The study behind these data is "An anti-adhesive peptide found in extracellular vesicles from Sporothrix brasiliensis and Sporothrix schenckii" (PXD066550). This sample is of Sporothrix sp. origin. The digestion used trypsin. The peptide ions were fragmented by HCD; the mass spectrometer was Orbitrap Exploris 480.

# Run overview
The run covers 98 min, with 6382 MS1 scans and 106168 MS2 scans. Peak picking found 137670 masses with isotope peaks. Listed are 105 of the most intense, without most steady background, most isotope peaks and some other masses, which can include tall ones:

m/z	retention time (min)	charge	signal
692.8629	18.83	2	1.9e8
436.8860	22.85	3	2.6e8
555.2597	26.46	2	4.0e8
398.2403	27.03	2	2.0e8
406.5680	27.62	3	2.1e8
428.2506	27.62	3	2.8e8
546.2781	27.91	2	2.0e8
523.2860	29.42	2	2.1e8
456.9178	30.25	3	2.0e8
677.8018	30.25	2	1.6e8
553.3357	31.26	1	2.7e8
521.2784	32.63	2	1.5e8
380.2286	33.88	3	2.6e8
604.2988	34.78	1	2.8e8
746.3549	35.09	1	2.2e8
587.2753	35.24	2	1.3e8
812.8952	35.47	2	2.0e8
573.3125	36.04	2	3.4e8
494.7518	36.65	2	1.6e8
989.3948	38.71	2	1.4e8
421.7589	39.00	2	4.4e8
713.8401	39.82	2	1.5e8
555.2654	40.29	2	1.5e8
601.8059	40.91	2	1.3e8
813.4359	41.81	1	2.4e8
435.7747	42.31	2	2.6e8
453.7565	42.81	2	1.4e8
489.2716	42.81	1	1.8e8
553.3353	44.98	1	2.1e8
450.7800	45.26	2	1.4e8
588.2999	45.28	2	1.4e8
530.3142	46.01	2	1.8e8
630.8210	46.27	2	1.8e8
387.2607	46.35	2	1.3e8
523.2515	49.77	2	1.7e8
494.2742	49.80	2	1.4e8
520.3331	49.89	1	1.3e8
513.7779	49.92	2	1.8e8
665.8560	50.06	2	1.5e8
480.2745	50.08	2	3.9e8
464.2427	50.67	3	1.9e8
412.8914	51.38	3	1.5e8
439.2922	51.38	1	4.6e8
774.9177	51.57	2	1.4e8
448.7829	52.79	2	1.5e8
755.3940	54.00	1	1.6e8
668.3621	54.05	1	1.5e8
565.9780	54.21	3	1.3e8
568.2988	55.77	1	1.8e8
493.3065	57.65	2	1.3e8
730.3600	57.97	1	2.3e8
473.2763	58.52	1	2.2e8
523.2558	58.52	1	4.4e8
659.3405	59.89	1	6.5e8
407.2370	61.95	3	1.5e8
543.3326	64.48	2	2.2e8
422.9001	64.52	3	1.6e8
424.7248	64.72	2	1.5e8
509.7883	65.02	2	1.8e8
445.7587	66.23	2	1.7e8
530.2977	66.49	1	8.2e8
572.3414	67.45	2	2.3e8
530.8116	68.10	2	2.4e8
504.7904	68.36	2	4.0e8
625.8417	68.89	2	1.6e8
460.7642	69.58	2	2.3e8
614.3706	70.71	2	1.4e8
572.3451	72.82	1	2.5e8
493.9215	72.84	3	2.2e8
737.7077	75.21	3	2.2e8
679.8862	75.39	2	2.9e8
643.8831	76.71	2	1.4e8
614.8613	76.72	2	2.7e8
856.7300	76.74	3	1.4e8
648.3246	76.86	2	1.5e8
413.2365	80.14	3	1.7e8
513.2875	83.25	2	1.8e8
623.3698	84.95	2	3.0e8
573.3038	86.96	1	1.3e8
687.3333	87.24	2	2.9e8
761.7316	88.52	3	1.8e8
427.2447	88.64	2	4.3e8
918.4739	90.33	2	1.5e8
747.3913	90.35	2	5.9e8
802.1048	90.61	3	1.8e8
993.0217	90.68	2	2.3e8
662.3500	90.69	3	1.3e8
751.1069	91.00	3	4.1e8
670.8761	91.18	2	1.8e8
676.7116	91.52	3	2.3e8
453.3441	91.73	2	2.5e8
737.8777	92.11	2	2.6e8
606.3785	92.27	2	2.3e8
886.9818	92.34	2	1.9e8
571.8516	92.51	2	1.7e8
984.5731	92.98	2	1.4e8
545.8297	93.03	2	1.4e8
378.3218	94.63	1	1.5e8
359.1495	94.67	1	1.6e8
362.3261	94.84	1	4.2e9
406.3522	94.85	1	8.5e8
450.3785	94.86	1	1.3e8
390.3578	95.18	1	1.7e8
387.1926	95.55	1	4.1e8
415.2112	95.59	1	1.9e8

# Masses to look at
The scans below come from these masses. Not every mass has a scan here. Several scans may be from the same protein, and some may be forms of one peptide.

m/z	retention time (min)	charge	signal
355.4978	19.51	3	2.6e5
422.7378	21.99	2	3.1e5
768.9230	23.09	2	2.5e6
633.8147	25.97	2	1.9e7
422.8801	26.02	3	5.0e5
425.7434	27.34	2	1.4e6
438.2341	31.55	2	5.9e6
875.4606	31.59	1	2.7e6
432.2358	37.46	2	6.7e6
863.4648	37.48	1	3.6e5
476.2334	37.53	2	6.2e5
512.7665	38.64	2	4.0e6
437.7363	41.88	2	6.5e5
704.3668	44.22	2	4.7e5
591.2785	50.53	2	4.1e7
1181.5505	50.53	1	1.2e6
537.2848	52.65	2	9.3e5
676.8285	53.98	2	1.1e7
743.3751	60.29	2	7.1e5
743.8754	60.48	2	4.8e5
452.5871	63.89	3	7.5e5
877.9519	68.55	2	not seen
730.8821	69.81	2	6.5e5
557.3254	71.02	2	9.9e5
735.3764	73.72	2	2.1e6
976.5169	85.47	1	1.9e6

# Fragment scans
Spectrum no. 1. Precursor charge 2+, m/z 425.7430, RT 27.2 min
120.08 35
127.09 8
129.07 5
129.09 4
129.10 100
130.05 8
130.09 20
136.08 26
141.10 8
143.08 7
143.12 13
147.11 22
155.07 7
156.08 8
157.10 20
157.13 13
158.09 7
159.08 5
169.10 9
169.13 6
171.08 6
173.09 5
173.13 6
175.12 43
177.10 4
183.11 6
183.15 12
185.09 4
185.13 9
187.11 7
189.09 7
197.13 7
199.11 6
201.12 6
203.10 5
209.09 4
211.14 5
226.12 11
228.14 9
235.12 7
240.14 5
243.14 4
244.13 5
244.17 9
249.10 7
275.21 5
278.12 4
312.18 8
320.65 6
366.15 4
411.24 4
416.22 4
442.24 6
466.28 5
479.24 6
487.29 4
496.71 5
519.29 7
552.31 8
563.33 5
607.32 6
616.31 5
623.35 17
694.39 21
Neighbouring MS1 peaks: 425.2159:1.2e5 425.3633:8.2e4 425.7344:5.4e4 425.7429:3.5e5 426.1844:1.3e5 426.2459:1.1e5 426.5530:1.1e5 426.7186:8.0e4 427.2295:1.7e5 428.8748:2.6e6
Proposed peptide: (+43.01)-LAAYNKK
Certainty: 85%
From: Histone H2B (HTB1, A0ABP0D1C8, Sporothrix eucalyptigena)
Peak identities: 129.10 a1, 136.08 Imm-Y, 147.11 y1, 694.39 y6, 157.10 b1, 130.09 y1-NH3, 623.35 y5, 228.14 b2, 552.31 y4, 312.18 y5 2+, 275.21 y2

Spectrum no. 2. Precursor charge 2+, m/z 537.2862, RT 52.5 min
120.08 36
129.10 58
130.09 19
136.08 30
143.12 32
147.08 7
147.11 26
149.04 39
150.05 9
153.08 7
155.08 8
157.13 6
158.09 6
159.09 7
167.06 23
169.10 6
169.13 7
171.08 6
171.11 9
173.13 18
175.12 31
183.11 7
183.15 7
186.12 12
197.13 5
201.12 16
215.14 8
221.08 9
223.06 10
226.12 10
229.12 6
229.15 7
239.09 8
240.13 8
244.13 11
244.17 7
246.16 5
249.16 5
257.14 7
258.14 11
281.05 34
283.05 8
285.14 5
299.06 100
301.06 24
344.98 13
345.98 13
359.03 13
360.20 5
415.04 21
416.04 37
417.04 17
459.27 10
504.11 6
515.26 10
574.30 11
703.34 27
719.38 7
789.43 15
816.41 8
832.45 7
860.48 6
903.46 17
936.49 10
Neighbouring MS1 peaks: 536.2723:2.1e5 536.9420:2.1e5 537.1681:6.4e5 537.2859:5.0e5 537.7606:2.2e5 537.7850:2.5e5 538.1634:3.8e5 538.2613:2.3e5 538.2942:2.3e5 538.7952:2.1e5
Proposed peptide: GLSIEDVANR
Certainty: 95%
From: DNA-directed RNA polymerase subunit (RPO21, A0ABP0BX36, Sporothrix eucalyptigena)
Peak identities: 143.12 a2, 175.12 y1, 703.34 y6, 903.46 y8, 574.30 y5, 258.14 b3, 459.27 y4, 171.11 b2, 816.41 y7, 240.13 b3-H2O, 158.09 y1-NH3, 360.20 y3

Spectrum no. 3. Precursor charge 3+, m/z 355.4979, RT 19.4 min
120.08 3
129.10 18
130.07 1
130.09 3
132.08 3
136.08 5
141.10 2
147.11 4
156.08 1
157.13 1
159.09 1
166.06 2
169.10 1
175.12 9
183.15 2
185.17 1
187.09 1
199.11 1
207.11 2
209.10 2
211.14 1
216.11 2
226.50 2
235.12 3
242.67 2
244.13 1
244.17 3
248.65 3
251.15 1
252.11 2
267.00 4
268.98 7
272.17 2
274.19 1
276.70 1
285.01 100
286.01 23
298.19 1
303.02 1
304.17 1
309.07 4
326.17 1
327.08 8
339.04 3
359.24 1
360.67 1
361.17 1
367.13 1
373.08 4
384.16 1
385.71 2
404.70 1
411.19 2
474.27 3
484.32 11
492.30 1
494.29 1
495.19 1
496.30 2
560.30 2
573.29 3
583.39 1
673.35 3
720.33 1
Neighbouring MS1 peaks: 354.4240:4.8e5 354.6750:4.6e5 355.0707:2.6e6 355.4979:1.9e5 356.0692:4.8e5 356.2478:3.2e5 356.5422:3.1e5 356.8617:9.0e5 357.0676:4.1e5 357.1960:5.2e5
Proposed peptide: GWTC(+57.02)C(+57.02)KPR
Certainty: 75%
From: CORD and CS domain protein (SEUCBS140593_005934, A0ABP0C2X9, Sporothrix eucalyptigena), if the peptide is right
Peak identities: 175.12 y1, 216.11 a2, 560.30 y4, 272.17 y2, 411.19 y6 2+, 360.67 y5 2+, 720.33 y5, 159.09 Imm-W

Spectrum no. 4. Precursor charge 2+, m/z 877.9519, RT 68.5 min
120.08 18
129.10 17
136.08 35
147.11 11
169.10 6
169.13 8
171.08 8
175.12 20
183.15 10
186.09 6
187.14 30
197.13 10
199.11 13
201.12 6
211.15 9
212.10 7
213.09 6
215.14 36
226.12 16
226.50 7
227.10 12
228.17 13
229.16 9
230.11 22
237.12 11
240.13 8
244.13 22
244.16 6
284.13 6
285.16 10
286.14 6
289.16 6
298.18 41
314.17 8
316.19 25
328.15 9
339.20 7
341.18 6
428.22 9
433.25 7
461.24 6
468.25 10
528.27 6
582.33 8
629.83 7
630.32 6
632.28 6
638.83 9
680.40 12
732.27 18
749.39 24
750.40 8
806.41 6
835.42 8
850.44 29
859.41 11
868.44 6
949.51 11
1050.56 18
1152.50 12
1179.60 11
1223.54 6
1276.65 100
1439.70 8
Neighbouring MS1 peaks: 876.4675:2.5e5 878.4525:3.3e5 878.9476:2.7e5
Proposed peptide: TLTYPETVTPYNISR
Certainty: 99%
From: DNA-directed RNA polymerase subunit (RPO21, A0ABP0BX36, Sporothrix eucalyptigena)
Peak identities: 1276.65 y11, 298.18 b3-H2O, 215.14 b2, 136.08 Imm-Y, 187.14 a2, 850.44 y7, 316.19 b3, 749.39 y6, 175.12 y1, 1050.56 y9, 199.11 int(TP), 227.10 int(PE), 1179.60 y10, 949.51 y8, 197.13 b2-H2O, 638.83 y11 2+, 328.15 int(PET), 1439.70 y12, 629.83 y11-H2O 2+, 201.12 int(TV), 461.24 b4-H2O, 630.32 y11-NH3 2+

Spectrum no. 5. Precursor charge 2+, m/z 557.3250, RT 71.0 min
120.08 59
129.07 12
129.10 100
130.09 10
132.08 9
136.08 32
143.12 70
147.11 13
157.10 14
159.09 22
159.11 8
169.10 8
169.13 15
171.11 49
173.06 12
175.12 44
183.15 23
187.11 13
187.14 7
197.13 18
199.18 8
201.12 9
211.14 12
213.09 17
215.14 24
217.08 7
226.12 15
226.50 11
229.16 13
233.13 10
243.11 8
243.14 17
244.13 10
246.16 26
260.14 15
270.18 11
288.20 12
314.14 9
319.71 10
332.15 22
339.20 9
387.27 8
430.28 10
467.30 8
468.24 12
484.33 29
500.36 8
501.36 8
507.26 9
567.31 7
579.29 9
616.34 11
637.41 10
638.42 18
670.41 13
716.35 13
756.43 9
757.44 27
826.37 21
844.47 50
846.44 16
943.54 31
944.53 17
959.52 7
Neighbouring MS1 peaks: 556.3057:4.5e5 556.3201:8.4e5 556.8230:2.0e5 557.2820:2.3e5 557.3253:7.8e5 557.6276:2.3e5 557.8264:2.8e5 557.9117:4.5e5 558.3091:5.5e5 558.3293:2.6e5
Proposed peptide: AVVSSWPVLR
Certainty: 99%
From: CORD and CS domain protein (SEUCBS140593_005934, A0ABP0C2X9, Sporothrix eucalyptigena)
Peak identities: 143.12 a2, 844.47 y7, 171.11 b2, 175.12 y1, 943.54 y8, 484.33 y4, 757.44 y6, 159.09 Imm-W, 670.41 y5, 288.20 y2, 270.18 b3, 339.20 b4-H2O, 387.27 y3, 467.30 y4-NH3

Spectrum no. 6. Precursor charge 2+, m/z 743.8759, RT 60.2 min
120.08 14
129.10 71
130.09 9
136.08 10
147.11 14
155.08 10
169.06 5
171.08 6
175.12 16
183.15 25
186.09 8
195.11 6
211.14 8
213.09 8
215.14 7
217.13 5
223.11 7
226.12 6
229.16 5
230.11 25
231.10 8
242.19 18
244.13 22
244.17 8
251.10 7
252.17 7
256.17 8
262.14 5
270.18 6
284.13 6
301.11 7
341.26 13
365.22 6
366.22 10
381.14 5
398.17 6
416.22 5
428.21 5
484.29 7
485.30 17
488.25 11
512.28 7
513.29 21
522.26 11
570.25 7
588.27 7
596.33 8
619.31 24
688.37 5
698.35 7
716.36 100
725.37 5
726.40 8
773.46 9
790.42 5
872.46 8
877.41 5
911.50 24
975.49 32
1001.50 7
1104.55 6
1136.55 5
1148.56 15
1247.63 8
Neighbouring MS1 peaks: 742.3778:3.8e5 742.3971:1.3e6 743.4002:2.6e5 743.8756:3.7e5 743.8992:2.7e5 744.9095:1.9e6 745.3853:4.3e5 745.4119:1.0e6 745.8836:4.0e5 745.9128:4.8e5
Proposed peptide: GQDPIPLDTM(+15.99)NLR with an M+1 precursor
Certainty: 65%
From: Small nuclear ribonucleoprotein Sm D1 (smd1, A0ABP0BTH0, Sporothrix eucalyptigena), if the peptide is right
Peak identities: 975.49 y8, 911.50 y8-CH4SO, 175.12 y1, 488.25 y8 2+, 1247.63 b12-CH4SO, 186.09 b2, 301.11 b3, 398.17 b4, 169.06 b2-NH3, 381.14 b4-NH3

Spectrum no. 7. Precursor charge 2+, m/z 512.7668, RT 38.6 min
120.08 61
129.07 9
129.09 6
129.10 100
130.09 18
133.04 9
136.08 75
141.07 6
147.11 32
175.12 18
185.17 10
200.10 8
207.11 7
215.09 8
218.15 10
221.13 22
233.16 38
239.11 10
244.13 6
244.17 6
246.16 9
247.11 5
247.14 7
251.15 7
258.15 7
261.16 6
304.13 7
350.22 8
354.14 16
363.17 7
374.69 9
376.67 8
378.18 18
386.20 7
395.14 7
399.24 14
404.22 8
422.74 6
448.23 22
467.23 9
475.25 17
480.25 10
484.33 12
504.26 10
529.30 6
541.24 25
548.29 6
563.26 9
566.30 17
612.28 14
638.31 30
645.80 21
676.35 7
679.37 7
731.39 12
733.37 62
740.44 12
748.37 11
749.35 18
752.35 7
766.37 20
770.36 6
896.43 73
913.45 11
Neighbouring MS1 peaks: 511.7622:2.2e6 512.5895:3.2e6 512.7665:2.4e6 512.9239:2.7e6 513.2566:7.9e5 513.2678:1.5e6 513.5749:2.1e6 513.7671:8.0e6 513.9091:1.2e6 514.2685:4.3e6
Proposed peptide: KYGLDIC(+57.02)R
Certainty: 99%
From: 40S ribosomal protein S29 (RPS29, A0ABP0C6Z9, Sporothrix eucalyptigena)
Peak identities: 136.08 Imm-Y, 896.43 y7, 733.37 y6, 448.23 y3, 175.12 y1, 504.26 p-NH3 2+, 563.26 y4, 133.04 Imm-C(cam), 676.35 y5

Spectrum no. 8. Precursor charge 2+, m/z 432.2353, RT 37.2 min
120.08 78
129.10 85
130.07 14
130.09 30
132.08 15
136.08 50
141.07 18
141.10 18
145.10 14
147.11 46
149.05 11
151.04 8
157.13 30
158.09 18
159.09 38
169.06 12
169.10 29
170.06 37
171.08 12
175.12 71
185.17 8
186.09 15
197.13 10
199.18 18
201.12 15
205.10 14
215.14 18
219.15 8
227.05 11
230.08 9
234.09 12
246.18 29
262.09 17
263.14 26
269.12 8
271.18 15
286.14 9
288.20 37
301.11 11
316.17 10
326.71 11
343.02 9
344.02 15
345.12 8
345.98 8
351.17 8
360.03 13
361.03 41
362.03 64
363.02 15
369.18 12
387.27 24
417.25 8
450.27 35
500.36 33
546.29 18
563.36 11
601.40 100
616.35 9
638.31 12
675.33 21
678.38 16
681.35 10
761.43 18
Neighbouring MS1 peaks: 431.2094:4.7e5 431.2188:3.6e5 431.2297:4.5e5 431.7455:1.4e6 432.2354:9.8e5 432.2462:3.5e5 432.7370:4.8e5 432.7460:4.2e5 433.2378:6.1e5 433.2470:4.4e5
Proposed peptide: ANDIGFVK
Certainty: 99%
From: 40S ribosomal protein S29 (RPS29, A0ABP0C6Z9, Sporothrix eucalyptigena)
Peak identities: 129.10 y1-H2O, 120.08 Imm-F, 147.11 y1, 450.27 y4, 130.09 y1-NH3, 246.18 y2, 158.09 a2, 678.38 y6, 186.09 b2, 169.06 b2-NH3, 563.36 y5, 301.11 b3, 286.14 int(DIG), 417.25 int(IGFV)

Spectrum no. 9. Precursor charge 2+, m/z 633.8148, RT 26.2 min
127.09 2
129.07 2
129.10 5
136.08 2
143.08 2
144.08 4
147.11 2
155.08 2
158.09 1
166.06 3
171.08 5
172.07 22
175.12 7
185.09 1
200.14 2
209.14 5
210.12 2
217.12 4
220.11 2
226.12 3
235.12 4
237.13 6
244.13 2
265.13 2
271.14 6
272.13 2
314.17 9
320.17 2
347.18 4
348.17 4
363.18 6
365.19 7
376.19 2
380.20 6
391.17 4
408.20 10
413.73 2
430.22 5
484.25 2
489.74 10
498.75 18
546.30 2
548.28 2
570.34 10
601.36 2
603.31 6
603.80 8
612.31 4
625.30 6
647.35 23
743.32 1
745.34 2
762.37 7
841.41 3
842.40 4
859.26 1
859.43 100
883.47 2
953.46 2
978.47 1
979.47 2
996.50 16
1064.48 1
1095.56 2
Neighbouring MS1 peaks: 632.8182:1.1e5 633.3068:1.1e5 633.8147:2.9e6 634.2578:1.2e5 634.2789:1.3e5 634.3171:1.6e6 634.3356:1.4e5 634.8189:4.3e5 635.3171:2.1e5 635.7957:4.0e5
Proposed peptide: (+43.01)-QVHPDTGISNR
Certainty: 90%
From: Histone H2B (HTB1, A0ABP0D1C8, Sporothrix eucalyptigena)
Peak identities: 859.43 y8, 647.35 y6, 172.07 b1, 498.75 y9 2+, 996.50 y9, 408.20 b3, 489.74 b9 2+, 175.12 y1, 762.37 y7, 237.13 int(VH), 380.20 a3, 271.14 b2, 625.30 p-NH3 2+, 209.14 int(VH-CO), 430.22 y8 2+, 842.40 y8-NH3, 391.17 b3-NH3, 235.12 int(HP), 144.08 a1, 841.41 y8-H2O, 546.30 y5, 1095.56 y10, 376.19 y3, 745.34 y7-NH3, 548.28 y10 2+, 979.47 y9-NH3, 978.47 b9, 158.09 y1-NH3

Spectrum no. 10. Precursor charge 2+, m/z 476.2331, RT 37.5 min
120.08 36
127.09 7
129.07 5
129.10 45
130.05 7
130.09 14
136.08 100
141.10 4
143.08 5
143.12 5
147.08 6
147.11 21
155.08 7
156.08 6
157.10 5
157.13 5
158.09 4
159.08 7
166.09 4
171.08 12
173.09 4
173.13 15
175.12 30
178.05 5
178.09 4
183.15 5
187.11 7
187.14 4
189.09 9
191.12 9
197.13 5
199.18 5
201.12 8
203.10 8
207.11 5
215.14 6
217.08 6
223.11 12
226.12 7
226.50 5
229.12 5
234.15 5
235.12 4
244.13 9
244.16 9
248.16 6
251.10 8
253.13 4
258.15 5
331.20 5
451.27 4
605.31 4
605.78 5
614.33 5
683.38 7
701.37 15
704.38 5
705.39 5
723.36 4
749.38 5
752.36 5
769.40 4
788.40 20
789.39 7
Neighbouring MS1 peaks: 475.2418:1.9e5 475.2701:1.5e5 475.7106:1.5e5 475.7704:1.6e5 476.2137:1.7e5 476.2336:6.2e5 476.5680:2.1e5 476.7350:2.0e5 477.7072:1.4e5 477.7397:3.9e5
Proposed peptide: YSSYIYR
Certainty: 98%
From: Histone H2B (HTB1, A0ABP0D1C8, Sporothrix eucalyptigena)
Peak identities: 136.08 Imm-Y, 175.12 y1, 788.40 y6, 701.37 y5, 223.11 a2, 251.10 b2, 614.33 y4, 451.27 y3, 158.09 y1-NH3

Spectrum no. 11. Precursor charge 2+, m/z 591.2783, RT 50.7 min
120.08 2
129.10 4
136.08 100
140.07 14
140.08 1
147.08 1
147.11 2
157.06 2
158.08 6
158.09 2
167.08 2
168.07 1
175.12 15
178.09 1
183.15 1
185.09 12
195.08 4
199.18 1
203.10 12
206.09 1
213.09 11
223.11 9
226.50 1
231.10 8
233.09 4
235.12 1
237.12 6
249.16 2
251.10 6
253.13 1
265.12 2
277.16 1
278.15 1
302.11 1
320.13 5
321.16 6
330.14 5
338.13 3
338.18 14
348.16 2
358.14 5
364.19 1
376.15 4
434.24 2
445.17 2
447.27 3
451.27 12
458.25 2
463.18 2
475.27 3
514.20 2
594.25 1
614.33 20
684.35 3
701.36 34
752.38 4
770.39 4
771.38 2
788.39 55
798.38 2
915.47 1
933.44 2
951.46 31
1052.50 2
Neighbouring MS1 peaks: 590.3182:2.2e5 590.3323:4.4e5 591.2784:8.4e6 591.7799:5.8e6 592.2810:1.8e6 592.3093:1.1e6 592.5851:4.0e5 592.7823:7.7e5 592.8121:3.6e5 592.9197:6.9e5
Compared with scan 10, this peptide measures about 230.09 Da heavier. The peaks in common include scan 10's y1, y3, y4, y5 and y6.
Proposed peptide: ETYSSYIYR
Certainty: 99%
From: Histone H2B (HTB1, A0ABP0D1C8, Sporothrix eucalyptigena)
Peak identities: 136.08 Imm-Y, 788.39 y6, 701.36 y5, 951.46 y7, 614.33 y4, 175.12 y1, 338.18 y2, 203.10 a2, 451.27 y3, 213.09 b2-H2O, 223.11 int(YS-CO), 231.10 b2, 251.10 int(YS), 321.16 y2-NH3, 237.12 int(TY-CO), 320.13 int(YSS-H2O), 376.15 b3-H2O, 770.39 y6-H2O, 233.09 int(YS-H2O), 338.13 int(YSS), 463.18 b4-H2O, 933.44 y7-H2O, 434.24 y3-NH3, 1052.50 y8, 249.16 int(YI-CO), 265.12 int(TY), 158.09 y1-NH3, 364.19 int(SYI), 277.16 int(YI)

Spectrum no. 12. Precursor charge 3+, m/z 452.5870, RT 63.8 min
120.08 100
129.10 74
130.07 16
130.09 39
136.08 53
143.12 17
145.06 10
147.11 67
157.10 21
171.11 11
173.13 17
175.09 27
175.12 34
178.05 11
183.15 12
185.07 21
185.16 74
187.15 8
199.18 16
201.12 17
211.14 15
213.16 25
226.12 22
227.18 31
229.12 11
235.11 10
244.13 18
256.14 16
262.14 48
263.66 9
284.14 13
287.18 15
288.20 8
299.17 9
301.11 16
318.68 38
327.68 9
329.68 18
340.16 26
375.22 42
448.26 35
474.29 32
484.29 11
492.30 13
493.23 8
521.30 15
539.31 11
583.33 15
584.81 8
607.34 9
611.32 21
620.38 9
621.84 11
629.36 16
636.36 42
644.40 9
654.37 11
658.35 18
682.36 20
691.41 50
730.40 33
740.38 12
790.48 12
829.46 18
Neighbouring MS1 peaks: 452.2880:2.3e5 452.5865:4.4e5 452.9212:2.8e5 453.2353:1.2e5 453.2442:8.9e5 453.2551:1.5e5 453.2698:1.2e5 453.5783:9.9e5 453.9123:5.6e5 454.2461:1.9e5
Proposed peptide: IGQDLVTHGFLR
Certainty: 99%
From: Rho-GTPase-activating protein 8 (rga8, A0ABP0ASM9, Sporothrix eucalyptigena)
Peak identities: 120.08 Imm-F, 175.12 y1, 730.40 y6, 829.46 y7, 143.12 a2, 629.36 y5, 492.30 y4, 171.11 b2, 621.84 y11 2+, 299.17 b3, 584.81 y10-NH3 2+, 288.20 y2

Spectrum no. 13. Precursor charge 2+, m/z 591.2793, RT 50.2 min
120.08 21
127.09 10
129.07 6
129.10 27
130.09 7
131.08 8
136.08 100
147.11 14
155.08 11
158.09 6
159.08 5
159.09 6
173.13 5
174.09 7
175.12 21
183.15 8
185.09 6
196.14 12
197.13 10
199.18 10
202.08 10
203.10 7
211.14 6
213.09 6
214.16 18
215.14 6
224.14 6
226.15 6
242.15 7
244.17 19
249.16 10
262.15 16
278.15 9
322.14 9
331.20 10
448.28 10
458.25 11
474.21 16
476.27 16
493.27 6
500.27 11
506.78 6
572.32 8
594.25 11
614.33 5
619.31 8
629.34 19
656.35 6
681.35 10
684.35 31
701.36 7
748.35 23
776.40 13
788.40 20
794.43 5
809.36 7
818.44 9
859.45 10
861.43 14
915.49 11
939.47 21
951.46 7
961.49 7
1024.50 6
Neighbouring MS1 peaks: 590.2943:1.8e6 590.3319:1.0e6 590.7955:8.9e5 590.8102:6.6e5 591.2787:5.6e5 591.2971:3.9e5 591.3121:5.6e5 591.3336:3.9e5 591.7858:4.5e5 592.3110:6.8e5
Same precursor as scan 11. Recurring here: that scan's y1, y4, y5, y6 and y7.
Proposed peptide: ETYSSYIYR
Certainty: 99%
From: Histone H2B (HTB1, A0ABP0D1C8, Sporothrix eucalyptigena)
Peak identities: 136.08 Imm-Y, 175.12 y1, 788.40 y6, 701.36 y5, 203.10 a2, 951.46 y7, 158.09 y1-NH3, 213.09 b2-H2O, 614.33 y4

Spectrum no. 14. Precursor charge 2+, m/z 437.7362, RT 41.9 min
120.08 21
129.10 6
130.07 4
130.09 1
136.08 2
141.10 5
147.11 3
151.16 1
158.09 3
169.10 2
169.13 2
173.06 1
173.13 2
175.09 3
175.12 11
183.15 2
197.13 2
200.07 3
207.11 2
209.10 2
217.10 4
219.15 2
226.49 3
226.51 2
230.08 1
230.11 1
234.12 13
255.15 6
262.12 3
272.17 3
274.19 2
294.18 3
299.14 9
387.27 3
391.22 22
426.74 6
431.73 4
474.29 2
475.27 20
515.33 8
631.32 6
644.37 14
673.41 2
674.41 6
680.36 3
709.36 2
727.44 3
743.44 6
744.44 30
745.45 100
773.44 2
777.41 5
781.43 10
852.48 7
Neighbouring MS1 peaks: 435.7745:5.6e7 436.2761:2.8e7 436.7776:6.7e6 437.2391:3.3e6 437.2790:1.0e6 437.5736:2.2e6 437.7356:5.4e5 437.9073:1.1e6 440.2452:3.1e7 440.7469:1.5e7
Proposed peptide: TEEQLVR
Certainty: 85%
From: Histone-lysine N-methyltransferase, H3 lysine-4 specific (SET1, A0ABP0BUD4, Sporothrix eucalyptigena)
Peak identities: 644.37 y5, 175.12 y1, 515.33 y4, 387.27 y3, 158.09 y1-NH3, 274.19 y2

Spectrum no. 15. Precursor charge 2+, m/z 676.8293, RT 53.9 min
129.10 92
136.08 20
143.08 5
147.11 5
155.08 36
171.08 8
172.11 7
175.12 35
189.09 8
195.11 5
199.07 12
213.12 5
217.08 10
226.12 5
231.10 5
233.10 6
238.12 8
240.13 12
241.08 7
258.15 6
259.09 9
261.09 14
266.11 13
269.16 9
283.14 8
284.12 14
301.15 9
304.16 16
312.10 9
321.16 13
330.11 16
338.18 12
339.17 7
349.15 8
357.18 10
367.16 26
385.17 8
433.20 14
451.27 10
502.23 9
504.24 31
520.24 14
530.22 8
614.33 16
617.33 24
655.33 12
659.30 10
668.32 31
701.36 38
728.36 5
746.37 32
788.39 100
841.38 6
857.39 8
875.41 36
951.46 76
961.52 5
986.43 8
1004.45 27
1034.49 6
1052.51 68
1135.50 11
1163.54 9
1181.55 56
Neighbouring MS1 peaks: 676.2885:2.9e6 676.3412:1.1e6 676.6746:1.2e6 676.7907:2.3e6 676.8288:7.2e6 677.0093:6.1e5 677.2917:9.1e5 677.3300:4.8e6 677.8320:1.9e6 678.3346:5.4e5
Compared with scan 13, the neutral mass is about 171.10 Da heavier. Shared peaks include scan 13's y1, y4, y5, y6 and y7.
Proposed peptide: (+43.01)-KETYSSYIYR
Certainty: 90%
From: Histone H2B (HTB1, A0ABP0D1C8, Sporothrix eucalyptigena)
Peak identities: 788.39 y6, 951.46 y7, 1052.51 y8, 1181.55 y9, 701.36 y5, 175.12 y1, 668.32 p-NH3 2+, 136.08 Imm-Y, 614.33 y4, 284.12 b2-NH3, 321.16 y2-NH3, 338.18 y2, 451.27 y3, 1163.54 y9-H2O, 301.15 b2, 385.17 b3-NH3, 283.14 b2-H2O, 172.11 b1, 1034.49 y8-H2O, 231.10 int(ET)

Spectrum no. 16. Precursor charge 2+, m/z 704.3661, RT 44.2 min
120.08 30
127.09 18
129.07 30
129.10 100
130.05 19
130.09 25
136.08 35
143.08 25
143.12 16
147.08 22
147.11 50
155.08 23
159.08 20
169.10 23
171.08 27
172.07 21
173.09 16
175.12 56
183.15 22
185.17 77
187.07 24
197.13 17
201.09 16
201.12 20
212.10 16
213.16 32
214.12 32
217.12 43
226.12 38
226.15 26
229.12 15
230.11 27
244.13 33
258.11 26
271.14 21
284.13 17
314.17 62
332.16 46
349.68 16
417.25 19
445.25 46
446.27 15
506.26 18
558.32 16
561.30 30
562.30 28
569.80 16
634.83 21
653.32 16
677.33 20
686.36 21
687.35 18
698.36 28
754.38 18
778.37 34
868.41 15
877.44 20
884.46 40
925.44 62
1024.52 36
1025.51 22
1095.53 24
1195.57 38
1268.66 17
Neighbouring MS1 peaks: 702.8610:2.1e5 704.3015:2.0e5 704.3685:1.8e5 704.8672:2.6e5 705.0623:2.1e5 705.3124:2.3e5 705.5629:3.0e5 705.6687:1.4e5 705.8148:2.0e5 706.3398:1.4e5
Proposed peptide: LVGNVGNTFANSSK
Certainty: 99%
From: Rho-GTPase-activating protein 8 (rga8, A0ABP0ASM9, Sporothrix eucalyptigena)
Peak identities: 129.10 y1-H2O, 185.17 a2, 925.44 y9, 147.11 y1, 217.12 y2-NH3, 884.46 b9-H2O, 1195.57 y12, 1024.52 y10, 213.16 b2, 120.08 Imm-F, 130.09 y1-NH3, 271.14 int(VGN), 506.26 y5, 754.38 y7, 653.32 y6, 868.41 y8

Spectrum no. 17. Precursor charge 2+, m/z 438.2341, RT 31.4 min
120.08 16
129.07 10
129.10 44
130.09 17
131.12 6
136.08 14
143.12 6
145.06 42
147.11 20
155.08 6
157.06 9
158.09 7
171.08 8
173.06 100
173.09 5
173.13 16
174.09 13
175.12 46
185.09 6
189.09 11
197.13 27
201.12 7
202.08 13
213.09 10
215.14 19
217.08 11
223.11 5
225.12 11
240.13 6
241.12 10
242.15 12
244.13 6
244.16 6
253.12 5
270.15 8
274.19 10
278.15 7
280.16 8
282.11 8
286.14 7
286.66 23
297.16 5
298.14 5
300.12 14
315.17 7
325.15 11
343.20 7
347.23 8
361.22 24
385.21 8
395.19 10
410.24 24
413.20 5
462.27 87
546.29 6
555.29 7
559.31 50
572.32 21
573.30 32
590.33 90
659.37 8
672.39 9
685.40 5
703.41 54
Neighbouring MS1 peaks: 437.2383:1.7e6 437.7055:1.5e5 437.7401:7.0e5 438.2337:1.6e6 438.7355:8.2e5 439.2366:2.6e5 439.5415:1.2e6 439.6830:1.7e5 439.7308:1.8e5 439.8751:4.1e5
Proposed peptide: (+43.01)-EIQTSVR
Certainty: 90%
From: Histone H2B (HTB1, A0ABP0D1C8, Sporothrix eucalyptigena)
Peak identities: 173.06 b1, 590.33 y5, 462.27 y4, 703.41 y6, 175.12 y1, 145.06 a1, 573.30 y5-NH3, 361.22 y3, 286.66 y5-H2O 2+, 572.32 y5-H2O, 242.15 int(IQ), 189.09 int(TS), 274.19 y2, 171.08 int(TS-H2O), 286.14 b2, 158.09 y1-NH3, 685.40 y6-H2O

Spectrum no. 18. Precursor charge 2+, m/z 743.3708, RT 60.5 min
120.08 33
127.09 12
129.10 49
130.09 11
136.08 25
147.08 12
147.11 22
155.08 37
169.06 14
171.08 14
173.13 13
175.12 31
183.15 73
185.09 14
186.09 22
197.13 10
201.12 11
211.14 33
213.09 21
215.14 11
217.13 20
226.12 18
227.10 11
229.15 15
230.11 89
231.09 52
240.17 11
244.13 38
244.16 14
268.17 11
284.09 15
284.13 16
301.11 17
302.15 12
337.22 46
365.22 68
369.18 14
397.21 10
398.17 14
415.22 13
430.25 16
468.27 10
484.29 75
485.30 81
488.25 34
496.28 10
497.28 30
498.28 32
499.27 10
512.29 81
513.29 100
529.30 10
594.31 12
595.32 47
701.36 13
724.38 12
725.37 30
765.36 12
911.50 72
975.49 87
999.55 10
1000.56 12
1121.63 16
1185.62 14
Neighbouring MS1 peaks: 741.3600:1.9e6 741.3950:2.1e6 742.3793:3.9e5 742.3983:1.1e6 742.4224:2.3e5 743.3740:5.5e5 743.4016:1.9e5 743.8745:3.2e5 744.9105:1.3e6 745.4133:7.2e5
Proposed peptide: GQDPIPLDTM(+15.99)NLR
Certainty: 90%
From: Small nuclear ribonucleoprotein Sm D1 (smd1, A0ABP0BTH0, Sporothrix eucalyptigena)
Peak identities: 975.49 y8, 911.50 y8-CH4SO, 488.25 y8 2+, 175.12 y1, 186.09 b2, 301.11 b3, 1121.63 y10-CH4SO, 284.09 b3-NH3, 398.17 b4, 169.06 b2-NH3, 1185.62 y10, 701.36 y6-CH4SO, 765.36 y6

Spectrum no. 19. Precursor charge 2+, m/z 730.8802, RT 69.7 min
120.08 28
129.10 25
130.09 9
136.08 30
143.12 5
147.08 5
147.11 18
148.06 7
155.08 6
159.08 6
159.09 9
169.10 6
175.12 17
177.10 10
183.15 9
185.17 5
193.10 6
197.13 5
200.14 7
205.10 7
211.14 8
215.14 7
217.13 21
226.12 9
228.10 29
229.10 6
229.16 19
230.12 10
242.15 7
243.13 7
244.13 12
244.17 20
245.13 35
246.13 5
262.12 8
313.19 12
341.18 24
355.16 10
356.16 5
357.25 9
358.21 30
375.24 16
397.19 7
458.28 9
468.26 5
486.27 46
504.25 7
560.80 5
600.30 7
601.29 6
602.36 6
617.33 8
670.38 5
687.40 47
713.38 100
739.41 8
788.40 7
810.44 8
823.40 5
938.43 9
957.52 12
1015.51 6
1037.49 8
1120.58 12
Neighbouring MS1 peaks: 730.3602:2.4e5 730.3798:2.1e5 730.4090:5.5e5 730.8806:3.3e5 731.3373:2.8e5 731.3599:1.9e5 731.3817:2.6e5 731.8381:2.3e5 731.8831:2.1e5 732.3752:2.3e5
Proposed peptide: (+42.01)-ANLYFAHSSAPLK
Certainty: 99%
From: DNA-directed RNA polymerase subunit (RPO21, A0ABP0BX36, Sporothrix eucalyptigena)
Peak identities: 136.08 Imm-Y, 228.10 b2, 120.08 Imm-F, 129.10 y1-H2O, 341.18 b3, 147.11 y1, 1120.58 y10, 957.52 y9, 313.19 a3, 130.09 y1-NH3, 357.25 y3, 617.33 y11 2+, 810.44 y8, 739.41 y7, 504.25 b4, 601.29 b11 2+, 229.10 b2 isotope, 602.36 y6, 560.80 y10 2+

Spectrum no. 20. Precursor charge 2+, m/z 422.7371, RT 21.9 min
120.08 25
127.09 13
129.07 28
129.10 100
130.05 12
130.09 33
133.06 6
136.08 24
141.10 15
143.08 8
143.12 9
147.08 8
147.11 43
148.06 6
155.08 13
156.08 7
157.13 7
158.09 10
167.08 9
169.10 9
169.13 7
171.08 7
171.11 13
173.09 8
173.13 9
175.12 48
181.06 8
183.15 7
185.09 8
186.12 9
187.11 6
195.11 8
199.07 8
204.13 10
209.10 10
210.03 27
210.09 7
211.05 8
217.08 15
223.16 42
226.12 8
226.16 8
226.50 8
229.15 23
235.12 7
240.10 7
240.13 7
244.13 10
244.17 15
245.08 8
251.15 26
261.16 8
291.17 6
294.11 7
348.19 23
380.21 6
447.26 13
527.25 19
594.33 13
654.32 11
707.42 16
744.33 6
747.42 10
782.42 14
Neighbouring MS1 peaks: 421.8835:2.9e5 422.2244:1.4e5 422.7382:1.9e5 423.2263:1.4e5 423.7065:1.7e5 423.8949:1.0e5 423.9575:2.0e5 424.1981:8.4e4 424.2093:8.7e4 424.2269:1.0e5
Proposed peptide: HLFVGSGK
Certainty: 99%
From: a variant or close relative of CORD and CS domain protein (SEUCBS140593_005934, A0ABP0C2X9, Sporothrix eucalyptigena)
Peak identities: 129.10 y1-H2O, 147.11 y1, 223.16 a2, 130.09 y1-NH3, 251.15 b2, 120.08 Imm-F, 348.19 y4, 707.42 y7, 594.33 y6, 447.26 y5, 244.13 int(VGS), 204.13 y2, 186.12 y2-H2O, 226.12 int(VGS-H2O), 187.11 y2-NH3, 380.21 b3-H2O, 291.17 y3

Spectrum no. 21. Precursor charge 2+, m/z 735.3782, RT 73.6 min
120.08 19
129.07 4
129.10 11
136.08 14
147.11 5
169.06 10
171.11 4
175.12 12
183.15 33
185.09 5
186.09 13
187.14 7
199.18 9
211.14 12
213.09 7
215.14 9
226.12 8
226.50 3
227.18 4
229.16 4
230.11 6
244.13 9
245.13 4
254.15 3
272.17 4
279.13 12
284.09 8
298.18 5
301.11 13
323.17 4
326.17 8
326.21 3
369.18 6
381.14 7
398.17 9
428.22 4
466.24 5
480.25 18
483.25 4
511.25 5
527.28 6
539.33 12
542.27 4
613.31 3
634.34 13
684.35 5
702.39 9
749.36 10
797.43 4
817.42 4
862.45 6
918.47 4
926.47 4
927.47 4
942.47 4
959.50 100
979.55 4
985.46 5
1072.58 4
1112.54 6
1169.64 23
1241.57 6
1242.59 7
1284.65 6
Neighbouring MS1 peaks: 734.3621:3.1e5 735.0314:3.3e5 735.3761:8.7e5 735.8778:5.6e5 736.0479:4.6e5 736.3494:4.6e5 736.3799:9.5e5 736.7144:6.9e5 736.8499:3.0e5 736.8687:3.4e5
Relative to scan 18, this peptide measures about 15.99 Da lighter. Shared peaks include scan 18's b2, b3, b4 and y1. Shifted by that mass, divided by the ion's charge: that scan's y6 to 749.36, y8 to 959.50, y8 2+ to 480.25, y10 to 1169.64.
Proposed peptide: GQDPIPLDTMNLR
Certainty: 99%
From: Small nuclear ribonucleoprotein Sm D1 (smd1, A0ABP0BTH0, Sporothrix eucalyptigena)
Peak identities: 959.50 y8, 183.15 int(PI-CO), 1169.64 y10, 480.25 y8 2+, 301.11 b3, 634.34 y5, 186.09 b2, 211.14 int(PI), 175.12 y1, 749.36 y6, 169.06 b2-NH3, 398.17 b4, 326.17 int(DPI), 284.09 b3-NH3, 381.14 b4-NH3, 213.09 int(DP), 862.45 y7, 1284.65 y11, 511.25 b5, 185.09 int(DP-CO), 942.47 y8-NH3, 483.25 a5, 1072.58 y9

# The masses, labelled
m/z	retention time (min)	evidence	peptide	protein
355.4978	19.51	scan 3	GWTC(+57.02)C(+57.02)KPR (uncertain)	CORD and CS domain protein (A0ABP0C2X9), if the peptide is right
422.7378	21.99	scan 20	HLFVGSGK	a variant or close relative of CORD and CS domain protein (A0ABP0C2X9)
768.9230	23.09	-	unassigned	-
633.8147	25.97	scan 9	(+43.01)-QVHPDTGISNR	HTB1
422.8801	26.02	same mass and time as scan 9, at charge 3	(+43.01)-QVHPDTGISNR	HTB1
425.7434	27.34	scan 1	(+43.01)-LAAYNKK	HTB1
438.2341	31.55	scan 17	(+43.01)-EIQTSVR	HTB1
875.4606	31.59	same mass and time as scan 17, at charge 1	(+43.01)-EIQTSVR	HTB1
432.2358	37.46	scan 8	ANDIGFVK	RPS29
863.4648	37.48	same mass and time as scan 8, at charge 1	ANDIGFVK	RPS29
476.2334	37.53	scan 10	YSSYIYR	HTB1
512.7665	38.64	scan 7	KYGLDIC(+57.02)R	RPS29
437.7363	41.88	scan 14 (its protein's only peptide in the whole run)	TEEQLVR	SET1 (rests on one peptide)
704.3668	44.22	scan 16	LVGNVGNTFANSSK	rga8
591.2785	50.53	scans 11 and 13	ETYSSYIYR	HTB1
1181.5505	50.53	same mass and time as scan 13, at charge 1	ETYSSYIYR	HTB1
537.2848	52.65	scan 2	GLSIEDVANR	RPO21
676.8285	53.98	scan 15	(+43.01)-KETYSSYIYR	HTB1
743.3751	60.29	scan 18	GQDPIPLDTM(+15.99)NLR	smd1
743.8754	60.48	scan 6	GQDPIPLDTM(+15.99)NLR with an M+1 precursor (uncertain)	smd1, if the peptide is right
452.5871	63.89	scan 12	IGQDLVTHGFLR	rga8
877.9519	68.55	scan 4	TLTYPETVTPYNISR	RPO21
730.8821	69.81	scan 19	(+42.01)-ANLYFAHSSAPLK	RPO21
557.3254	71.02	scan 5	AVVSSWPVLR	CORD and CS domain protein (A0ABP0C2X9)
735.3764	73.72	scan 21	GQDPIPLDTMNLR	smd1
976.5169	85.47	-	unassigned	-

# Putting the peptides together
- Scans 1, 9, 10, 11, 13, 15 and 17: 6 peptides of Histone H2B (HTB1, A0ABP0D1C8, Sporothrix eucalyptigena). These scans cover residues 45-54, 58-68, 91-97 and 104-110 of its 137 residues.
- Scans 2, 4 and 19: 3 peptides of DNA-directed RNA polymerase subunit (RPO21, A0ABP0BX36, Sporothrix eucalyptigena). These scans cover residues 2-14, 389-403 and 1229-1238 of its 1758 residues.
- Scans 5 and 20: 2 peptides of CORD and CS domain protein (SEUCBS140593_005934, A0ABP0C2X9, Sporothrix eucalyptigena) or of its close relatives. Scan 3 may belong here too.
- Scans 7 and 8: 2 peptides of 40S ribosomal protein S29 (RPS29, A0ABP0C6Z9, Sporothrix eucalyptigena). These scans cover residues 33-40 and 47-54 of its 56 residues.
- Scans 12 and 16: 2 peptides of Rho-GTPase-activating protein 8 (rga8, A0ABP0ASM9, Sporothrix eucalyptigena). These scans cover residues 257-282 of its 907 residues.